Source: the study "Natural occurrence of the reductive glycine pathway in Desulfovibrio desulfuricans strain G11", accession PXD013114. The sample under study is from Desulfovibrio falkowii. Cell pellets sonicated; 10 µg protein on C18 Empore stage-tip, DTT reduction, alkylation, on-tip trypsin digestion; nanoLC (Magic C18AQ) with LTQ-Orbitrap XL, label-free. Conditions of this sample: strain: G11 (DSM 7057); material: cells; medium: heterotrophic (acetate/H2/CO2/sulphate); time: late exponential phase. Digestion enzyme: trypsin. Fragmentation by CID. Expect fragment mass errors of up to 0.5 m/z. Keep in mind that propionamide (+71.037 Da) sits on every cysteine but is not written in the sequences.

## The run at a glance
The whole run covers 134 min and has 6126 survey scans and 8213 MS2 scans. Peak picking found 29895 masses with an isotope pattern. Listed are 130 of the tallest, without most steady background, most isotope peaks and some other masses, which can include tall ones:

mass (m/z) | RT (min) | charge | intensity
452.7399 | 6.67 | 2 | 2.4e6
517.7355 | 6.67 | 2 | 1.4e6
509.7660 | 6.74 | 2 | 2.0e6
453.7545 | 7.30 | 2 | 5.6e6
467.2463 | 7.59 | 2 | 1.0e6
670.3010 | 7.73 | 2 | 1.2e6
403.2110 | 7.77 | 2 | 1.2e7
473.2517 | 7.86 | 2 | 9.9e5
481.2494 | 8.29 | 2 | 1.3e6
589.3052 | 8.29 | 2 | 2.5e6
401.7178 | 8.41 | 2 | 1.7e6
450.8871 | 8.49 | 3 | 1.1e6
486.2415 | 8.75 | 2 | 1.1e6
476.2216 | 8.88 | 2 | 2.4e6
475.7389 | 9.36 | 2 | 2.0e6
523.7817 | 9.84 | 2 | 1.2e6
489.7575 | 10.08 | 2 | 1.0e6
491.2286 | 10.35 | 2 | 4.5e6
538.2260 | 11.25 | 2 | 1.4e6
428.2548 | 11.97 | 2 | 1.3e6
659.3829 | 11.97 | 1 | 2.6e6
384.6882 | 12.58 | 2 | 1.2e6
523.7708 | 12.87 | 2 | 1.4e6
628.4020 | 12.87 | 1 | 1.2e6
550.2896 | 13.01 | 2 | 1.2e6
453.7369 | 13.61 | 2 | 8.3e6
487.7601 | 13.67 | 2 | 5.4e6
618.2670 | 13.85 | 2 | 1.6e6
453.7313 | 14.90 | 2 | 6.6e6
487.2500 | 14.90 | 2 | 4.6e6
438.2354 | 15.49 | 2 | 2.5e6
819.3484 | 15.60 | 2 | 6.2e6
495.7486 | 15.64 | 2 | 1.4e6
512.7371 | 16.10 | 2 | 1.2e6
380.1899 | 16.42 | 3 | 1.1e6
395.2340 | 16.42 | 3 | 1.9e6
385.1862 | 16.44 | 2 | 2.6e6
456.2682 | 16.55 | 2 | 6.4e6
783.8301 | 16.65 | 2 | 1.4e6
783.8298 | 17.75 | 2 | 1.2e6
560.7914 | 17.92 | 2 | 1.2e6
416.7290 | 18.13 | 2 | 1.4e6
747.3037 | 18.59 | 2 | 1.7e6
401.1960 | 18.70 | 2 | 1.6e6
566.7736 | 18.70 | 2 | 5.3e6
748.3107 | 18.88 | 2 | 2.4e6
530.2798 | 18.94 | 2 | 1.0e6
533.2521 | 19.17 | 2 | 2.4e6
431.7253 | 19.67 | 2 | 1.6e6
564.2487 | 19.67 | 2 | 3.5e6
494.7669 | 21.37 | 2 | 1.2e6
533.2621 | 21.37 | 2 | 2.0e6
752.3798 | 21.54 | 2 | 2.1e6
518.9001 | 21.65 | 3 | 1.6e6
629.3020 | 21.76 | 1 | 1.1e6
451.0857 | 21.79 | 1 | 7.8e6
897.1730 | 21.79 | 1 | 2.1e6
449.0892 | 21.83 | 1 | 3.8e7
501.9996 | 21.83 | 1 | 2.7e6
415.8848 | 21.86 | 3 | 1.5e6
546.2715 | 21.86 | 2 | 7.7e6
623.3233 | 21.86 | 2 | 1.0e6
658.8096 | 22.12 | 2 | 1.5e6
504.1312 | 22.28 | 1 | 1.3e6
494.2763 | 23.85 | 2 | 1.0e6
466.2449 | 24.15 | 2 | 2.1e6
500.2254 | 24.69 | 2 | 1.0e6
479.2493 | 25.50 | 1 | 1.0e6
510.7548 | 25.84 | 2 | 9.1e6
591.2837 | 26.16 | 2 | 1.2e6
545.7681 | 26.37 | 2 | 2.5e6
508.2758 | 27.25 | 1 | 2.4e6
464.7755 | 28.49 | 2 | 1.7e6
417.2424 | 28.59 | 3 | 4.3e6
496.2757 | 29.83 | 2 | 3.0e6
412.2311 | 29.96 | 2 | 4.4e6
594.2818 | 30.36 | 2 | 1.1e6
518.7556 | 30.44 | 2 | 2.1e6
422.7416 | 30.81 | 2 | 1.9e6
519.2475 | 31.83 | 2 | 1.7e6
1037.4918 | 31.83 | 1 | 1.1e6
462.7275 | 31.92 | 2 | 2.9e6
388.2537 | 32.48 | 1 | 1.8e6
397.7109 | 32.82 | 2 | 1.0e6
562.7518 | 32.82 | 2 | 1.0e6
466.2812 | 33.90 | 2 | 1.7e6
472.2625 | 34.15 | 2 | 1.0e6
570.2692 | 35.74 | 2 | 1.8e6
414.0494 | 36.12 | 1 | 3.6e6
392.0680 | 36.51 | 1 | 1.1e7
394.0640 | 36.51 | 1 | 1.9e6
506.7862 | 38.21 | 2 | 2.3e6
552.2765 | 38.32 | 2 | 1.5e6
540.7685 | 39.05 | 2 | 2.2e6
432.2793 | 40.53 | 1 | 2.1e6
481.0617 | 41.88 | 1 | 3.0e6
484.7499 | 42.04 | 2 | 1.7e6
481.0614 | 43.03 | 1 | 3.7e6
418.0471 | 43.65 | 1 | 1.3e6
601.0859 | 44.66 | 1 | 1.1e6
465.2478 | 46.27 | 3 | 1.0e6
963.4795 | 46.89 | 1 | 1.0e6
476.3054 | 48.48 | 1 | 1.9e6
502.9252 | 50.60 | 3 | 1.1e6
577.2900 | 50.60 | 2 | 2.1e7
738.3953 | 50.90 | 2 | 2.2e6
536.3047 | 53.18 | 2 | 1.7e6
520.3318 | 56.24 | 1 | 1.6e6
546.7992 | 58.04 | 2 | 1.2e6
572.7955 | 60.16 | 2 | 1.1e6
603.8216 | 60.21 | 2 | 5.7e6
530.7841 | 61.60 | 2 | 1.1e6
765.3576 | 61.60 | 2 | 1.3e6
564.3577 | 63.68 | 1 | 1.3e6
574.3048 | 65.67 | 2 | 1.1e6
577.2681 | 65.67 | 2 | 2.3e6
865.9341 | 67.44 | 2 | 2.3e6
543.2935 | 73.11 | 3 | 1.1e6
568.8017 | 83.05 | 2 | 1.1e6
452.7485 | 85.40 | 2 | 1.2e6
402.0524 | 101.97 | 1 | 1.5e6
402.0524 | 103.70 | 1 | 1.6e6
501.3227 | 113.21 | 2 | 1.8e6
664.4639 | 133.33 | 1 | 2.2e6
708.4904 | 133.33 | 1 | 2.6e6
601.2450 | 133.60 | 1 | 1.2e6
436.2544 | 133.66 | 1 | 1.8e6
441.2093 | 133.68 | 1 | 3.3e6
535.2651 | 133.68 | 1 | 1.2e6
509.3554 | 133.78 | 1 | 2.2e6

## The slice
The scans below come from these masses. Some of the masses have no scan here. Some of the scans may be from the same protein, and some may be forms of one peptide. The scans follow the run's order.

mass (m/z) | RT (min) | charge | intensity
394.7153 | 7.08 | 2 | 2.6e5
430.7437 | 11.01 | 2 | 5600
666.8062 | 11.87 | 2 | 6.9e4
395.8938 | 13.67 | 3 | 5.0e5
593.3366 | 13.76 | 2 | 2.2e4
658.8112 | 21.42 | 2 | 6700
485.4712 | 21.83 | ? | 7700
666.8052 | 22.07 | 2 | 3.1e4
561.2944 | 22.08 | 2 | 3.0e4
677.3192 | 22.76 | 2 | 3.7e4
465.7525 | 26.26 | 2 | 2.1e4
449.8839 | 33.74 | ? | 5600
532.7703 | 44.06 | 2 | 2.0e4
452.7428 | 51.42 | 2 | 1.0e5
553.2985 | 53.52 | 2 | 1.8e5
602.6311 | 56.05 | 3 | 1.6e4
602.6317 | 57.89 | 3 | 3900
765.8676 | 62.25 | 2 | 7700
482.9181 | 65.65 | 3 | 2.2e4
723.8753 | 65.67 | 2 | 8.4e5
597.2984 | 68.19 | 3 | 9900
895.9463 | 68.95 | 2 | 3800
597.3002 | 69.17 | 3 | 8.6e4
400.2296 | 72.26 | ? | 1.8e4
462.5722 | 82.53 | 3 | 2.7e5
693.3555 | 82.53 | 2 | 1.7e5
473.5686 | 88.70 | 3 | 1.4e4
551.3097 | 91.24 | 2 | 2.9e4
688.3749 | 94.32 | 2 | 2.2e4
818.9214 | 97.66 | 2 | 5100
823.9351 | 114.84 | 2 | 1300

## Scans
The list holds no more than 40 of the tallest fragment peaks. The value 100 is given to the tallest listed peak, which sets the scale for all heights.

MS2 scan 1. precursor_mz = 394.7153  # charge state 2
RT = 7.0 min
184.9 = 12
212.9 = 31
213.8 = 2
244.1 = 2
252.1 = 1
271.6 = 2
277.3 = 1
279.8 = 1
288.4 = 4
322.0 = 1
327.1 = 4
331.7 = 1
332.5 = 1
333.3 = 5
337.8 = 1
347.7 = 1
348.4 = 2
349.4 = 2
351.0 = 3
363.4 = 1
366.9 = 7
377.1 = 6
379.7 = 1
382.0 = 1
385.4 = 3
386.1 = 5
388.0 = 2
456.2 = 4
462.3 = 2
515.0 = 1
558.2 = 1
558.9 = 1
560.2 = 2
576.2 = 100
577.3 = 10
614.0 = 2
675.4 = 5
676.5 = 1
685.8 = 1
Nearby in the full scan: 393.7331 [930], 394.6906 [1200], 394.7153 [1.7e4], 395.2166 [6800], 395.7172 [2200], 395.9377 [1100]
Candidates:
1. IVNEGTR | 0.99
Protein: Polyribonucleotide nucleotidyltransferase (pnp, A0ABQ0EBN0)
Fragment annotation: [(184.9, "a2"), (212.9, "b2"), (327.1, "b3"), (333.3, "y3"), (456.2, "b4"), (462.3, "y4"), (576.2, "y5"), (577.3, "y5 13C"), (675.4, "y6"), (676.5, "y6 13C")]

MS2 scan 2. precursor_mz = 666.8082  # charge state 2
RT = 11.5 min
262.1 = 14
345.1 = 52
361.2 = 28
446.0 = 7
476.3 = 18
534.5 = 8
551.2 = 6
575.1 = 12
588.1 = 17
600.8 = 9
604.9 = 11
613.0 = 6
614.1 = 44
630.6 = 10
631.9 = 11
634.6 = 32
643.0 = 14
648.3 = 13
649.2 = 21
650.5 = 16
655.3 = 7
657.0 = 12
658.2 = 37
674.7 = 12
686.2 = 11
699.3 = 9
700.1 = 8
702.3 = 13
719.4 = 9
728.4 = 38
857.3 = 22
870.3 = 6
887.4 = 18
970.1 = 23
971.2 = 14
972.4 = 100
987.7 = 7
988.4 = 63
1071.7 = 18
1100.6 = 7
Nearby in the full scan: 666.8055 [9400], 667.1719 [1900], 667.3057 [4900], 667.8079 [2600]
Candidates:
1. M(ox)NVDENPATPTK | 0.99
Protein: Thioredoxin (trxA, A0ABQ0E867)
Fragment annotation: [(262.1, "b2"), (345.1, "y3"), (361.2, "b3"), (446.0, "y4"), (476.3, "b4"), (588.1, "b5-NH3"), (614.1, "y6"), (658.2, "precursor-H2O^2"), (702.3, "b6-NH3"), (719.4, "b6"), (728.4, "y7"), (857.3, "y8"), (870.3, "b8-NH3"), (887.4, "b8"), (972.4, "y9"), (988.4, "b9"), (1071.7, "y10")]

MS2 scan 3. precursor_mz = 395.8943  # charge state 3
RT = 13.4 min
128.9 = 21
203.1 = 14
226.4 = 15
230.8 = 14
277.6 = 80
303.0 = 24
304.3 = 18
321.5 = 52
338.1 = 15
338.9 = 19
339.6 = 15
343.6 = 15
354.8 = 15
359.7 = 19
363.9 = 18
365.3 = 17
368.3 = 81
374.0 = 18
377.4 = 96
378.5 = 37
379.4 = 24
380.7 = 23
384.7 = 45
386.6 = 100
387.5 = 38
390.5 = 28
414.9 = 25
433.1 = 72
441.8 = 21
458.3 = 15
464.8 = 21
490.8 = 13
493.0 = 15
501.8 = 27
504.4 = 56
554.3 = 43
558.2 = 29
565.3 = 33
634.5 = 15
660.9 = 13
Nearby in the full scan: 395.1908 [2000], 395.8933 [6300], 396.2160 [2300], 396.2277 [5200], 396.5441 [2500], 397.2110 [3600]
Candidates:
1. ALRVNKAEER | 0.98
Protein: RNA-binding protein (Defa_02640, A0ABQ0E518)
Fragment annotation: [(277.6, "b5^2"), (304.3, "y2"), (338.1, "b9^3"), (368.3, "b7-H2O^2"), (374.0, "y6^2"), (377.4, "b7^2"), (433.1, "y3"), (441.8, "b8^2"), (504.4, "y4"), (554.3, "b5"), (558.2, "y9^2")]

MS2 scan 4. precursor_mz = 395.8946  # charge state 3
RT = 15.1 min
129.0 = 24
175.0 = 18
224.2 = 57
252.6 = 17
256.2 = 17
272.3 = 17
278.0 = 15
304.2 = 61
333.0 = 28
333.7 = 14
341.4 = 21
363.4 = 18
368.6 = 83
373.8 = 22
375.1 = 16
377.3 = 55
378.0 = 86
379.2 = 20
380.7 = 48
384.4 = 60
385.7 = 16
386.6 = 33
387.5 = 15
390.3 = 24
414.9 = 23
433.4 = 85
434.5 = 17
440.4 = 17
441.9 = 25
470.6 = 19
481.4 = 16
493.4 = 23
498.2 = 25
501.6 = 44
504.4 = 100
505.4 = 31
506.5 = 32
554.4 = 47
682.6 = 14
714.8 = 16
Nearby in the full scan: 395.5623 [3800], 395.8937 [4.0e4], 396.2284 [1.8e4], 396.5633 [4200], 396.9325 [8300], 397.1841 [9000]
The same precursor as scan 3, but 2 min later. Shared peaks include scan 3's b5, b5^2, b7^2, b8^2, y2, y3, y4 and y6^2.
Candidates:
1. ALRVNKAEER | 0.99
Protein: RNA-binding protein (Defa_02640, A0ABQ0E518)
Fragment annotation: [(278.0, "b5^2"), (304.2, "y2"), (333.0, "b6-H2O^2"), (341.4, "b3"), (368.6, "b7-H2O^2"), (373.8, "y6^2"), (377.3, "b7^2"), (390.3, "precursor-H2O^3"), (433.4, "y3"), (434.5, "y3 13C"), (440.4, "b4"), (441.9, "b8^2"), (501.6, "y8^2"), (504.4, "y4"), (505.4, "y4 13C"), (506.5, "b9^2"), (554.4, "b5"), (682.6, "b6")]

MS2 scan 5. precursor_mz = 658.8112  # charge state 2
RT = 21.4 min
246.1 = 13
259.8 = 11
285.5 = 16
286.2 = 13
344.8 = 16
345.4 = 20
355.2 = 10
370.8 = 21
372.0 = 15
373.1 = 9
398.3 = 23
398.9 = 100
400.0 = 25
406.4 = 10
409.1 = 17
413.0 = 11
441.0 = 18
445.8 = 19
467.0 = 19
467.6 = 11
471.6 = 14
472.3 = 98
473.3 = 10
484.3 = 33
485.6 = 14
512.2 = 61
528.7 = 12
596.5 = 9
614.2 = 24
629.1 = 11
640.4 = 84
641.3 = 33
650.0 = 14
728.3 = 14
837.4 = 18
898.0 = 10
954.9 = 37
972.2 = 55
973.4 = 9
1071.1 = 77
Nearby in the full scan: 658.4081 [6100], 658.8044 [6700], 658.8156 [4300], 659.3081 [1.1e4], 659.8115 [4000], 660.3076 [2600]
Against scan 2, this peptide measures about 15.99 Da lighter. Shared peaks include that scan's y6, y7 and y9. Shifted by that mass: scan 2's b2 to 246.1.
Candidates:
1. MNVDENPATPTK | 0.99
Protein: Thioredoxin (trxA, A0ABQ0E867)
Fragment annotation: [(246.1, "b2"), (344.8, "b3 or y3"), (614.2, "y6"), (728.3, "y7"), (972.2, "y9"), (973.4, "y9 13C"), (1071.1, "y10")]

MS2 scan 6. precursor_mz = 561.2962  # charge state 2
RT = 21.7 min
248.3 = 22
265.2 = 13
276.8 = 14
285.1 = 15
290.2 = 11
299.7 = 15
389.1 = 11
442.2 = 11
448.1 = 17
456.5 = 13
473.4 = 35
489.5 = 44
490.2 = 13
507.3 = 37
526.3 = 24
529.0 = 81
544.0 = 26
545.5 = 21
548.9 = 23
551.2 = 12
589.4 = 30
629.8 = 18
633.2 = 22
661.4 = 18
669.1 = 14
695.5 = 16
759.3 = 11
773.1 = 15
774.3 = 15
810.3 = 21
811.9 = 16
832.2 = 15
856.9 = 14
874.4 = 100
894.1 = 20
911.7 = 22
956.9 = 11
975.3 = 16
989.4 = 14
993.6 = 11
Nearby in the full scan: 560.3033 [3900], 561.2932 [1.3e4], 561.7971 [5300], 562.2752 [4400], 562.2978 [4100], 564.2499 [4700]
Candidates:
1. AAM(ox)KDLLDTK | 0.99
Protein: Thioredoxin (trxA, A0ABQ0E867)
Fragment annotation: [(248.3, "y2"), (290.2, "b3"), (490.2, "y8^2"), (589.4, "y5"), (759.3, "b7"), (874.4, "b8"), (975.3, "b9")]

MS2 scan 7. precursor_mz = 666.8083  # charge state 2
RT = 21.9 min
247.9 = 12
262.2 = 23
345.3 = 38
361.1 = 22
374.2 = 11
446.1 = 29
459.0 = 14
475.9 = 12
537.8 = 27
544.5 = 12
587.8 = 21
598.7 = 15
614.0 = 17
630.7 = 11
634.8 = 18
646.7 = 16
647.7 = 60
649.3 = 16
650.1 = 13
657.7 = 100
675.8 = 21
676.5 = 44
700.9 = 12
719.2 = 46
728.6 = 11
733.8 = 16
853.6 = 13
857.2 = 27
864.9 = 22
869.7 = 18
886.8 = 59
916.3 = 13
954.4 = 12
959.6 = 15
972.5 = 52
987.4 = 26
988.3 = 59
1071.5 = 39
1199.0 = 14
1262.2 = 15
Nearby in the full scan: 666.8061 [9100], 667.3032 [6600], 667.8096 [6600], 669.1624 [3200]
Same precursor as scan 2, but 10 min later. The peaks in common include scan 2's b6, b9, y3, y4, y7, y8, y9 and y10.
Candidates:
1. M(ox)NVDENPATPTK | 0.99
Protein: Thioredoxin (trxA, A0ABQ0E867)
Fragment annotation: [(247.9, "y2"), (262.2, "b2"), (345.3, "y3"), (361.1, "b3"), (446.1, "y4"), (459.0, "b4-NH3"), (475.9, "b4"), (657.7, "precursor-H2O^2"), (719.2, "b6"), (728.6, "y7"), (857.2, "y8"), (954.4, "y9-H2O"), (972.5, "y9"), (988.3, "b9"), (1071.5, "y10")]

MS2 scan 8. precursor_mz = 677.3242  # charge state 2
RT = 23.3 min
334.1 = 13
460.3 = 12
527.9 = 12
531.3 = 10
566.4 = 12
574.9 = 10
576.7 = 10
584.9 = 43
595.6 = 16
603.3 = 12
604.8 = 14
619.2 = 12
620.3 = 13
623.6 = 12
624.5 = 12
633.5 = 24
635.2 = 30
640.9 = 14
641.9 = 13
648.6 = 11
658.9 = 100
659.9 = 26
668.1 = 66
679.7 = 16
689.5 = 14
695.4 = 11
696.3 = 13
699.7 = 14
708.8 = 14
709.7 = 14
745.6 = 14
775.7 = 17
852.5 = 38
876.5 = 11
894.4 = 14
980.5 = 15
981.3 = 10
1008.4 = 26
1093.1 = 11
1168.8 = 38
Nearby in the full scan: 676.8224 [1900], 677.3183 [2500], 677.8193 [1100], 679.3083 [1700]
Candidates:
1. ALSTQYNDDPTK via the M+1 peak | 0.99
Protein: 3-oxoacyl-[acyl-carrier-protein] synthase 2 (fabF, A0ABQ0E691)
Fragment annotation: [(460.3, "y4"), (584.9, "y10^2"), (668.1, "precursor-H2O^2"), (689.5, "y6"), (852.5, "y7"), (876.5, "b8-NH3"), (980.5, "y8"), (981.3, "y8 13C"), (1008.4, "b9"), (1168.8, "y10")]

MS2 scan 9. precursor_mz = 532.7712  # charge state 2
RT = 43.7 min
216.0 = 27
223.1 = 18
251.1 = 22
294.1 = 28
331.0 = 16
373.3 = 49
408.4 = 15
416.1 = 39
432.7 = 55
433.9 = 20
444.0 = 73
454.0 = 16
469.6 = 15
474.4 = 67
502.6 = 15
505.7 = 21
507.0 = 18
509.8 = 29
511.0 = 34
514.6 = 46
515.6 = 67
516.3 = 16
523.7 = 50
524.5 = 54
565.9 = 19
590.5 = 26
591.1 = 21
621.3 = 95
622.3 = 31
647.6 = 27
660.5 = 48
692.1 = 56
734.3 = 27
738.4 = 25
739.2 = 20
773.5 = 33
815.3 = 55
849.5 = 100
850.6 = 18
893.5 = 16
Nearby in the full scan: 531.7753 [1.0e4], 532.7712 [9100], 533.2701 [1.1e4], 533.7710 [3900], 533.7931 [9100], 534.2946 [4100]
Candidates:
1. SQDIFTPTR | 0.99
Protein: Polyribonucleotide nucleotidyltransferase (pnp, A0ABQ0EBN0)
Fragment annotation: [(216.0, "b2"), (331.0, "b3"), (373.3, "y3"), (444.0, "b4"), (474.4, "y4"), (523.7, "precursor-H2O^2"), (591.1, "b5"), (621.3, "y5"), (622.3, "y5 13C"), (692.1, "b6"), (734.3, "y6"), (849.5, "y7"), (850.6, "y7 13C")]

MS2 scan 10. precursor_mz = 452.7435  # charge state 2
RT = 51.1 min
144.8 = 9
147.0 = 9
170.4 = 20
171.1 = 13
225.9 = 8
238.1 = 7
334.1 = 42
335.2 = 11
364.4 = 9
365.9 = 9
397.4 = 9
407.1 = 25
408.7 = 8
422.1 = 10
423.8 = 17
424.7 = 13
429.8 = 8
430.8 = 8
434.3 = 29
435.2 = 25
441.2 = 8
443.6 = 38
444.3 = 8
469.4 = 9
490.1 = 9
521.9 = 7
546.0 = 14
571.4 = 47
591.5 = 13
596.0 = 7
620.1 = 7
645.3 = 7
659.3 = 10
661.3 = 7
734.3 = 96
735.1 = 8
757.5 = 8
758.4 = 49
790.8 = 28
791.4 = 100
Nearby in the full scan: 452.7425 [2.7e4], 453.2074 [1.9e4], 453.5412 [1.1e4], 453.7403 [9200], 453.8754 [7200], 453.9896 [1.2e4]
Candidates:
1. LGEDMLVK | 0.99
Protein: Polyribonucleotide nucleotidyltransferase (pnp, A0ABQ0EBN0)
Fragment annotation: [(147.0, "y1"), (171.1, "b2"), (443.6, "precursor-H2O^2"), (490.1, "y4"), (546.0, "b5"), (659.3, "b6"), (734.3, "y6"), (758.4, "b7"), (791.4, "y7")]

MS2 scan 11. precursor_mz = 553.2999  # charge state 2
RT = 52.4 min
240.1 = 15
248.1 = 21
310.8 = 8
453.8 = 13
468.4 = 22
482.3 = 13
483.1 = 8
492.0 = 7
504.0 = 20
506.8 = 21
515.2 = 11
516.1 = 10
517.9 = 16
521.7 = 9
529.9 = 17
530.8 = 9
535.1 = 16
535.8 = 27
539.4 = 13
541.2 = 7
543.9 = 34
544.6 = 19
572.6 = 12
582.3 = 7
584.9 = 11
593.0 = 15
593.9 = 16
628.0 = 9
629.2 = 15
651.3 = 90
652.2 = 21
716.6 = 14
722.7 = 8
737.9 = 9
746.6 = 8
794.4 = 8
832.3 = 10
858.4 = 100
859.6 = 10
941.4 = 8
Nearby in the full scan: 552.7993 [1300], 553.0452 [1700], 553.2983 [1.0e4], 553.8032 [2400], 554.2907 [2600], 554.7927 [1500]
Compared with scan 6, the neutral mass is about 15.99 Da lighter. The peaks in common include that scan's y2. Moved by the same mass, divided by the ion's charge: that scan's b8 to 858.4, y8^2 to 482.3.
Candidates:
1. AAMKDLLDTK | 0.90
Protein: Thioredoxin (trxA, A0ABQ0E867)
Fragment annotation: [(248.1, "y2"), (482.3, "y8^2"), (517.9, "y9^2"), (543.9, "precursor-H2O^2"), (832.3, "y7"), (858.4, "b8"), (859.6, "b8 13C"), (941.4, "b9-H2O")]

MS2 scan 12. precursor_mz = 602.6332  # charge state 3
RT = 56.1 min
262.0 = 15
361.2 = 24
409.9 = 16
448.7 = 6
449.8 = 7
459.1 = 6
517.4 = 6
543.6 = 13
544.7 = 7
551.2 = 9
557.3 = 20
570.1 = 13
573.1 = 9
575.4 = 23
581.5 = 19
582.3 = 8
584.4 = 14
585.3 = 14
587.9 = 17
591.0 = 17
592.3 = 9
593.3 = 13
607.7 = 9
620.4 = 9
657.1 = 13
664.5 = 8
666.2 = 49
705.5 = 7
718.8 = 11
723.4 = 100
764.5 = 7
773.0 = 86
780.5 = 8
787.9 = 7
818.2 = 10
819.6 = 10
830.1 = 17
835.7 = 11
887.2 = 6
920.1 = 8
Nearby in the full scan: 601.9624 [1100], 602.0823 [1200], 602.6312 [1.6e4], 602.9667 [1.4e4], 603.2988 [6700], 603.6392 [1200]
Compared with scan 7, the neutral mass is about 473.28 Da heavier. Recurring here: that scan's b2 and b3. Moved by the same mass: that scan's y3 to 818.2 (y7 here).
Candidates:
1. M(ox)NVDENPATPTKFGIR | 0.99
Protein: Thioredoxin (trxA, A0ABQ0E867)
Fragment annotation: [(262.0, "b2"), (361.2, "b3"), (409.9, "y7^2"), (459.1, "b4-NH3"), (620.4, "y5"), (666.2, "y12^2"), (723.4, "y13^2"), (773.0, "y14^2"), (818.2, "y7"), (830.1, "y15^2"), (887.2, "b8")]

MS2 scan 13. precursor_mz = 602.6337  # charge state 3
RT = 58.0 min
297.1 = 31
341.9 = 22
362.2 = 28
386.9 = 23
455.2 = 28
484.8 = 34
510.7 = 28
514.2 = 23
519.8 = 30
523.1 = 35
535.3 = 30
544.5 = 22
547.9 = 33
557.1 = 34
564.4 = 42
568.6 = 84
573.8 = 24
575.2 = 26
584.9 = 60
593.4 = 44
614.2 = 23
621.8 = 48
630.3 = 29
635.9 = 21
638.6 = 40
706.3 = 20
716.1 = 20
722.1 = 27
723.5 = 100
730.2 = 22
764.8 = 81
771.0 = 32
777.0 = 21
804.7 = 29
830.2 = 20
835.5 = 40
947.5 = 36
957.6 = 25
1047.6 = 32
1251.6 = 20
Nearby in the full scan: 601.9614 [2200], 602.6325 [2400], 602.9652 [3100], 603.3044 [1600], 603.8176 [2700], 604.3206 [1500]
Candidates:
1. M(ox)NVDENPATPTKFGIR | 0.60
Protein: Thioredoxin (trxA, A0ABQ0E867), if the peptide is right
Fragment annotation: [(544.5, "y10^2"), (584.9, "b11-H2O^2"), (723.5, "y13^2"), (830.2, "y15^2")]

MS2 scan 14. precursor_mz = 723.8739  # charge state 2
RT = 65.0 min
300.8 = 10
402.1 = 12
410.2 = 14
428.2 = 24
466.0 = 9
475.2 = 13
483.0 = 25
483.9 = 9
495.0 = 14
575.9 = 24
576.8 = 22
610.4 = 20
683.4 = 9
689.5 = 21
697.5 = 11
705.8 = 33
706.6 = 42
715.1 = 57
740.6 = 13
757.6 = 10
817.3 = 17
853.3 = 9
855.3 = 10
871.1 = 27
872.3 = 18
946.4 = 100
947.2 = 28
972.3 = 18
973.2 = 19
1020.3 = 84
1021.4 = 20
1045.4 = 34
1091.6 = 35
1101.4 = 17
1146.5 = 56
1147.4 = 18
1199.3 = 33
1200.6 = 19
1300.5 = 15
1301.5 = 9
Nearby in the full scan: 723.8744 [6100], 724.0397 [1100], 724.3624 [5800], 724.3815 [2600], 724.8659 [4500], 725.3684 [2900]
Candidates:
1. NGETVEQITGAVTK | 0.99
Protein: Thioredoxin (trxA, A0ABQ0E867)
Fragment annotation: [(300.8, "b3"), (402.1, "b4"), (475.2, "y5"), (483.0, "b5-H2O"), (483.9, "b5-H2O 13C"), (689.5, "y7"), (715.1, "precursor-H2O^2"), (817.3, "y8"), (853.3, "b8-H2O"), (871.1, "b8"), (946.4, "y9"), (947.2, "y9 13C"), (972.3, "b9"), (1045.4, "y10"), (1146.5, "y11"), (1147.4, "y11 13C"), (1199.3, "b12"), (1300.5, "b13"), (1301.5, "b13 13C")]

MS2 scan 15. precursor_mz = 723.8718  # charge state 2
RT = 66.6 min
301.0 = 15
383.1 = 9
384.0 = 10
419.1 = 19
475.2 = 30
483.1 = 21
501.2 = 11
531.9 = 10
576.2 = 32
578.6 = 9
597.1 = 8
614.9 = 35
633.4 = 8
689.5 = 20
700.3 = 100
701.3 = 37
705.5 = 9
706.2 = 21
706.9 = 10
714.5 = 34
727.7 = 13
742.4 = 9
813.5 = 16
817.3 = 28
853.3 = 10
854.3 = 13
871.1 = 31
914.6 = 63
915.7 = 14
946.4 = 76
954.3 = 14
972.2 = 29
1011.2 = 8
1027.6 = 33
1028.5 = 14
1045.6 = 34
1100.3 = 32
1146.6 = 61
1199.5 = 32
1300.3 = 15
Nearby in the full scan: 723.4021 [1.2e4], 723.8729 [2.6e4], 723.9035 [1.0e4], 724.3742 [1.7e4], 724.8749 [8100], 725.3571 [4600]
The same precursor as scan 14, but 2 min later. Recurring here: that scan's b12, b13, y5, y7, y8, y9, y10 and y11.
Candidates:
1. NGETVEQITGAVTK | 0.99
Protein: Thioredoxin (trxA, A0ABQ0E867)
Fragment annotation: [(301.0, "b3"), (384.0, "b4-H2O"), (475.2, "y5"), (483.1, "b5-H2O"), (501.2, "b5"), (576.2, "y6"), (689.5, "y7"), (714.5, "precursor-H2O^2"), (817.3, "y8"), (853.3, "b8-H2O"), (854.3, "b8-NH3"), (871.1, "b8"), (946.4, "y9"), (954.3, "b9-H2O"), (972.2, "b9"), (1011.2, "b10-H2O"), (1045.6, "y10"), (1100.3, "b11"), (1146.6, "y11"), (1199.5, "b12"), (1300.3, "b13")]

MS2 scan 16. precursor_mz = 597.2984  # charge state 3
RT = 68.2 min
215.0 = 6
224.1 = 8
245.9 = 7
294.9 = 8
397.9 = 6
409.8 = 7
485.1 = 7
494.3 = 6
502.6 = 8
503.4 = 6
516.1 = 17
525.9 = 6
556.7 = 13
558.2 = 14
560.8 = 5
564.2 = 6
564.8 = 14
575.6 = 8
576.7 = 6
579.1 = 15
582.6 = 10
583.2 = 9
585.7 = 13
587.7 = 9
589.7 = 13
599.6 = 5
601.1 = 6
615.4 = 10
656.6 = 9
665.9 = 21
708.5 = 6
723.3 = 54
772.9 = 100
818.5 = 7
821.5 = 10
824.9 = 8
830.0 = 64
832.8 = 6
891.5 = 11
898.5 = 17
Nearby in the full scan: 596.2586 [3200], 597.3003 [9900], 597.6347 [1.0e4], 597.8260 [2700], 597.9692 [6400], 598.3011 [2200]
Relative to scan 12, the neutral mass is about 16.00 Da lighter. Shared peaks include that scan's y7, y7^2, y12^2, y14^2 and y15^2.
Candidates:
1. MNVDENPATPTKFGIR | 0.90
Protein: Thioredoxin (trxA, A0ABQ0E867)
Fragment annotation: [(409.8, "y7^2"), (585.7, "b11^2"), (665.9, "y12^2"), (723.3, "b13^2 or y13^2"), (772.9, "y14^2"), (818.5, "y7"), (830.0, "y15^2")]

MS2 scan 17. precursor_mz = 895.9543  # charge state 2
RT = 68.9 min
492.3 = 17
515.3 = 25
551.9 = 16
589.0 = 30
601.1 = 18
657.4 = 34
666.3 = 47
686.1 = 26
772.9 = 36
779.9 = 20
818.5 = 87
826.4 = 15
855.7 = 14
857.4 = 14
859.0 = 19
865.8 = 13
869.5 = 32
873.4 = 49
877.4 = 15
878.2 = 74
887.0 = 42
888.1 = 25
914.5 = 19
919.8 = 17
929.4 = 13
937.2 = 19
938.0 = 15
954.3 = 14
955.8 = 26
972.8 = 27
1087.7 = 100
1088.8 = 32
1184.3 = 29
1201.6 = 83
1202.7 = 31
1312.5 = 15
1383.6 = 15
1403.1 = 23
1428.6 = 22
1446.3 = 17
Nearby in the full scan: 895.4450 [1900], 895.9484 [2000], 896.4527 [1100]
Candidates:
1. MNVDENPATPTKFGIR via the M+1 peak | 0.90
Protein: Thioredoxin (trxA, A0ABQ0E867)
Fragment annotation: [(492.3, "y4"), (589.0, "b5"), (666.3, "y12^2"), (686.1, "b6-NH3"), (772.9, "y14^2"), (818.5, "y7"), (919.8, "y8"), (954.3, "b9-H2O"), (1087.7, "y10"), (1088.8, "y10 13C"), (1201.6, "y11"), (1202.7, "y11 13C"), (1428.6, "b13-NH3 or y13-NH3")]

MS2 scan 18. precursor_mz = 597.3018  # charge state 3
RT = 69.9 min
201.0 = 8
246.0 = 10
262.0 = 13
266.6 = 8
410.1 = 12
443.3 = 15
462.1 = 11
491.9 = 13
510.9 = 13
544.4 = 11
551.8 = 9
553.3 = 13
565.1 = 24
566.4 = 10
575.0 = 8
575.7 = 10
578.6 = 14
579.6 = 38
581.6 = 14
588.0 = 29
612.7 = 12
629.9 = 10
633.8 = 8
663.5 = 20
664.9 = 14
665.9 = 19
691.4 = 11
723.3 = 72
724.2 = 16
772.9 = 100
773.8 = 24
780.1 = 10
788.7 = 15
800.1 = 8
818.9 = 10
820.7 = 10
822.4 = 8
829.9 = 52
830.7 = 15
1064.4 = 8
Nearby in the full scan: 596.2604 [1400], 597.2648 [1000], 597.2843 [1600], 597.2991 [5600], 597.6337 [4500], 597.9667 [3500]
The same precursor as scan 16, but 2 min later. The peaks in common include that scan's y7^2, y12^2, y14^2 and y15^2.
Candidates:
1. MNVDENPATPTKFGIR | 0.99
Protein: Thioredoxin (trxA, A0ABQ0E867)
Fragment annotation: [(246.0, "b2"), (410.1, "y7^2"), (544.4, "y10^2"), (665.9, "y12^2"), (723.3, "b13^2 or y13^2"), (772.9, "y14^2"), (829.9, "y15^2")]

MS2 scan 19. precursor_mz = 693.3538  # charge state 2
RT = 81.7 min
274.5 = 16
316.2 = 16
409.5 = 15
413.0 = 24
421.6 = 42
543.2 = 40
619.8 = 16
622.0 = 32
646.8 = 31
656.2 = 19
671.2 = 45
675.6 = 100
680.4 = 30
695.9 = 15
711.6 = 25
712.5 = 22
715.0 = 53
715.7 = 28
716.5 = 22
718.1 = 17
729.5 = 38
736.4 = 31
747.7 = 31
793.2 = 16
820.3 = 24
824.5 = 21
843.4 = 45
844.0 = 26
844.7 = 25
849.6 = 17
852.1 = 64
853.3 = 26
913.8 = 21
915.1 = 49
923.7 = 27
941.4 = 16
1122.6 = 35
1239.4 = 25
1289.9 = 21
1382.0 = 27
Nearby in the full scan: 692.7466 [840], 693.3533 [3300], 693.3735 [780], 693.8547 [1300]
Candidates:
1. DLFSAHGDPISVK | 0.90
Protein: RNA-binding protein (Defa_02640, A0ABQ0E518)
Fragment annotation: [(316.2, "y3-NH3"), (543.2, "y5"), (671.2, "b6"), (715.0, "y7"), (843.4, "b8"), (852.1, "y8"), (1239.4, "b12")]

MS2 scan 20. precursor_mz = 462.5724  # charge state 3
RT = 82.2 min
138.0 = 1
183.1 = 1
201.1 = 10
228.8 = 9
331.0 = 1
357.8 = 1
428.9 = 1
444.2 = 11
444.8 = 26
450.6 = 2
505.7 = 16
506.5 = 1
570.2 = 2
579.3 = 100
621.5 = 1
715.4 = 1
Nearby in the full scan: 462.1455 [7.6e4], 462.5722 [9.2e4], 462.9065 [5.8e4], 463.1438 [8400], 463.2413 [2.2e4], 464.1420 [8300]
Candidates:
1. DLFSAHGDPISVK | 0.90
Protein: RNA-binding protein (Defa_02640, A0ABQ0E518)
Fragment annotation: [(201.1, "a2"), (228.8, "b2"), (505.7, "y10^2"), (579.3, "y11^2"), (715.4, "y7")]

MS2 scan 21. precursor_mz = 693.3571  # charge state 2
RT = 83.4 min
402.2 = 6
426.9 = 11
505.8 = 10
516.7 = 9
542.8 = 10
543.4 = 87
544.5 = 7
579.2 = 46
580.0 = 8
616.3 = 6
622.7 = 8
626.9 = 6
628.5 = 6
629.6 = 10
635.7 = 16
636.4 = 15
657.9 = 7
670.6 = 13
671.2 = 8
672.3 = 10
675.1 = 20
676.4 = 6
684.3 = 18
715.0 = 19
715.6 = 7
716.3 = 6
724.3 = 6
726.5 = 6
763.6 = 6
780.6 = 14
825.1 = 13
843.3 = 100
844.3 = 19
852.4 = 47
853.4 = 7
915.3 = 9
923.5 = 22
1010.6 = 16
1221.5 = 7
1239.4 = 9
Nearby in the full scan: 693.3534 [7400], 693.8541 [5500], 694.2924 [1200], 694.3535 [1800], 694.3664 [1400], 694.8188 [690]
The same neutral mass as scan 20, at another charge. Shared peaks include scan 20's y7, y10^2 and y11^2.
Candidates:
1. DLFSAHGDPISVK | 0.99
Protein: RNA-binding protein (Defa_02640, A0ABQ0E518)
Fragment annotation: [(426.9, "y8^2"), (505.8, "y10^2"), (543.4, "y5"), (544.5, "y5 13C"), (579.2, "y11^2"), (626.9, "y12-H2O^2"), (635.7, "y12^2"), (671.2, "b6"), (684.3, "precursor-H2O^2"), (715.6, "y7"), (843.3, "b8"), (844.3, "b8 13C"), (852.4, "y8"), (853.4, "y8 13C"), (923.5, "y9"), (1010.6, "y10"), (1221.5, "b12-H2O"), (1239.4, "b12")]

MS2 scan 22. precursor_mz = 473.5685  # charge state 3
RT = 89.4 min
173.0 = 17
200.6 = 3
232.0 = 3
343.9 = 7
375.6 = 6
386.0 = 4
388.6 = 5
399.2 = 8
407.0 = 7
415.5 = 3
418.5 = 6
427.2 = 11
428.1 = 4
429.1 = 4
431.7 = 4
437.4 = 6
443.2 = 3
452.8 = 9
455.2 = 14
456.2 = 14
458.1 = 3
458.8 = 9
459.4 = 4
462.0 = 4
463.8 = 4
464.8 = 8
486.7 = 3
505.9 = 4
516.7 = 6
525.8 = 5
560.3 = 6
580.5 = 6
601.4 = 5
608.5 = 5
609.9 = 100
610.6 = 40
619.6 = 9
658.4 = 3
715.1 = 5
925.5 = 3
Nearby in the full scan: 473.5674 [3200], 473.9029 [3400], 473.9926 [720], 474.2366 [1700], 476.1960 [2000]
Candidates: unassigned

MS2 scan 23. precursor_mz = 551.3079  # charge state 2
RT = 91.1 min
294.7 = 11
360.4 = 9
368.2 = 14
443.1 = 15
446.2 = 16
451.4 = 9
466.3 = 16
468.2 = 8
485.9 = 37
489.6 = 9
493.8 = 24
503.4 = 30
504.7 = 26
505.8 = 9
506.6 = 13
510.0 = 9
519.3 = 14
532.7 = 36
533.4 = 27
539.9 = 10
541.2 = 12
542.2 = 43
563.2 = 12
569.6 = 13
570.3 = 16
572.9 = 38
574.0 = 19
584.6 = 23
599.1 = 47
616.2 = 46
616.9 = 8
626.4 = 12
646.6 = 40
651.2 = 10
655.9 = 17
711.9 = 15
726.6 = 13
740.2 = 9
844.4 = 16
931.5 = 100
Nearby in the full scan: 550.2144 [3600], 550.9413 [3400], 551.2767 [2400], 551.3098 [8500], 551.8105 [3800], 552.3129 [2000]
Candidates:
1. AVSDILGGLEK | 0.99
Protein: Polyribonucleotide nucleotidyltransferase (pnp, A0ABQ0EBN0)
Fragment annotation: [(446.2, "y4"), (466.3, "y9^2"), (468.2, "b5-H2O"), (485.9, "b5"), (503.4, "y5"), (542.2, "precursor-H2O^2"), (599.1, "b6"), (616.2, "y6"), (844.4, "y8"), (931.5, "y9")]

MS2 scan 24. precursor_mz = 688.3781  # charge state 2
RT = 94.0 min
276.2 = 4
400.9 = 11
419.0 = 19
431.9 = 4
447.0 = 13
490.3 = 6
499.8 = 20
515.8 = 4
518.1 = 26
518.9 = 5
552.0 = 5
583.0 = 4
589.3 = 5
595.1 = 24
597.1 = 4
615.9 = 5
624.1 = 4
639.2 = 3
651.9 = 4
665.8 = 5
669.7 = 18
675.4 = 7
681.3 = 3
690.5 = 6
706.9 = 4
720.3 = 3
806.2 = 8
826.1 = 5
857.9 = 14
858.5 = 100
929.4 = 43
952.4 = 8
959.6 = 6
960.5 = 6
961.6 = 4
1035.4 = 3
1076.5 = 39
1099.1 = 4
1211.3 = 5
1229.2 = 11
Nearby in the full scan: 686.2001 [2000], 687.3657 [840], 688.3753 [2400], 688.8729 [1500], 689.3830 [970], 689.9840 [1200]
Candidates:
1. VSIFAPTAEALEK | 0.99
Protein: Polyribonucleotide nucleotidyltransferase (pnp, A0ABQ0EBN0)
Fragment annotation: [(276.2, "y2"), (447.0, "b4"), (490.3, "a5"), (518.1, "b5"), (589.3, "y5"), (595.1, "y11^2"), (597.1, "b6-H2O"), (858.5, "y8"), (929.4, "y9"), (1076.5, "y10")]

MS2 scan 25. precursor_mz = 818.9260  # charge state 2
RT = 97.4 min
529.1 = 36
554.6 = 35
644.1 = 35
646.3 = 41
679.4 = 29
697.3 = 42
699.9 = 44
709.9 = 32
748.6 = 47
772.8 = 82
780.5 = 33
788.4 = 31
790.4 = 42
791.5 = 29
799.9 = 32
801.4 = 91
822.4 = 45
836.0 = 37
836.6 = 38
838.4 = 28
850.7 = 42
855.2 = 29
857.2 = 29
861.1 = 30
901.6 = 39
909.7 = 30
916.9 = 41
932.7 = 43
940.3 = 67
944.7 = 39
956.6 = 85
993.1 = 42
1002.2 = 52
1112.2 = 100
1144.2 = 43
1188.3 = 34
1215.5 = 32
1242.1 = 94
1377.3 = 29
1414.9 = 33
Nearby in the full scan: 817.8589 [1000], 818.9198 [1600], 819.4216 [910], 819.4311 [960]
Candidates:
1. AEQVTDATFESVVLK | 0.60
Protein: Thioredoxin (trxA, A0ABQ0E867), if the peptide is right
Fragment annotation: [(529.1, "b5"), (554.6, "y10^2"), (644.1, "b6"), (1377.3, "b13")]

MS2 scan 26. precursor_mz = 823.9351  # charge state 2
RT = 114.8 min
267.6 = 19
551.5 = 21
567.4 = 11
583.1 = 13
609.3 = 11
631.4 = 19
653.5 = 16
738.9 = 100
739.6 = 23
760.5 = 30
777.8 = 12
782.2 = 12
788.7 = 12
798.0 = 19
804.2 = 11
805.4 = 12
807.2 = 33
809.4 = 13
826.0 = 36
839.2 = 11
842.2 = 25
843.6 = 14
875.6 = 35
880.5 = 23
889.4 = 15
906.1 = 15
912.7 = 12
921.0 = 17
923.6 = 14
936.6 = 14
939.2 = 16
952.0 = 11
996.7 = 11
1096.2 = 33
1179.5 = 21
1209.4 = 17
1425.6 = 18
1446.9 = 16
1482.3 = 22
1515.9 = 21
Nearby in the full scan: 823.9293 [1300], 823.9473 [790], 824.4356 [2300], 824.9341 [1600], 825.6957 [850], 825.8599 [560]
Candidates:
1. AVGPIIDELATEYAGK | 0.90
Protein: Thioredoxin (trxA, A0ABQ0E867)
Fragment annotation: [(738.9, "y14^2 or y7"), (1096.2, "y10"), (1209.4, "y11 or b12"), (1425.6, "b14-H2O")]

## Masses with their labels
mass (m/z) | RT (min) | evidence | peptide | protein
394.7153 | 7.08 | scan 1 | IVNEGTR | pnp
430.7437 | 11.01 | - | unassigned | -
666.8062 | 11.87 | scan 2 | M(ox)NVDENPATPTK | trxA
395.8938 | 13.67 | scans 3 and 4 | ALRVNKAEER | RNA-binding protein (A0ABQ0E518)
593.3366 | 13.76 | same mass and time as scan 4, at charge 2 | ALRVNKAEER | RNA-binding protein (A0ABQ0E518)
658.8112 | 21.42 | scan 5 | MNVDENPATPTK | trxA
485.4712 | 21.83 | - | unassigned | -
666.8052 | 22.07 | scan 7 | M(ox)NVDENPATPTK | trxA
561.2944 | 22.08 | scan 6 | AAM(ox)KDLLDTK | trxA
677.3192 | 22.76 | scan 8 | ALSTQYNDDPTK via the M+1 peak | fabF
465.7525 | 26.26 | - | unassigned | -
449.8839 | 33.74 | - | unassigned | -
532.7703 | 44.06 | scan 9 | SQDIFTPTR | pnp
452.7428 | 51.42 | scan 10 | LGEDMLVK | pnp
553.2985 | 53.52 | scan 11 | AAMKDLLDTK | trxA
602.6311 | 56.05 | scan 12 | M(ox)NVDENPATPTKFGIR | trxA
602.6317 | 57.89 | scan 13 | M(ox)NVDENPATPTKFGIR (uncertain) | trxA, if the peptide is right
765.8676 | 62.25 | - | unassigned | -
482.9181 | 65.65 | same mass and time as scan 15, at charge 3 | NGETVEQITGAVTK | trxA
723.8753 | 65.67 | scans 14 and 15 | NGETVEQITGAVTK | trxA
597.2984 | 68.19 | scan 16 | MNVDENPATPTKFGIR | trxA
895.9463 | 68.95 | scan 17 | MNVDENPATPTKFGIR via the M+1 peak | trxA
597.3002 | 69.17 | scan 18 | MNVDENPATPTKFGIR | trxA
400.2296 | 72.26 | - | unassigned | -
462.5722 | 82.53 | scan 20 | DLFSAHGDPISVK | RNA-binding protein (A0ABQ0E518)
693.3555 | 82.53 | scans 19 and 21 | DLFSAHGDPISVK | RNA-binding protein (A0ABQ0E518)
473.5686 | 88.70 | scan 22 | unassigned | -
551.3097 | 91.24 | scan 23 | AVSDILGGLEK | pnp
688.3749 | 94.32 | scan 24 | VSIFAPTAEALEK | pnp
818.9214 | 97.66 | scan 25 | AEQVTDATFESVVLK (uncertain) | trxA, if the peptide is right
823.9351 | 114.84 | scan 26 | AVGPIIDELATEYAGK | trxA

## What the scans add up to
- Scans 1, 9, 10, 23 and 24: 5 peptides of Polyribonucleotide nucleotidyltransferase (pnp, A0ABQ0EBN0). These scans cover residues 2-10, 301-311, 318-324, 603-615 and 676-683 of its 743 residues.
- Scans 2, 5, 6, 7, 11, 12, 14, 15, 16, 17, 18 and 26: 5 peptides of Thioredoxin (trxA, A0ABQ0E867). These scans cover residues 35-50, 56-71 and 81-104 of its 107 residues. Scans 13 and 25 may belong here too.
- Scans 3, 4, 19, 20 and 21: 2 peptides of RNA-binding protein (Defa_02640, A0ABQ0E518). These scans cover residues 21-33 and 72-81 of its 88 residues.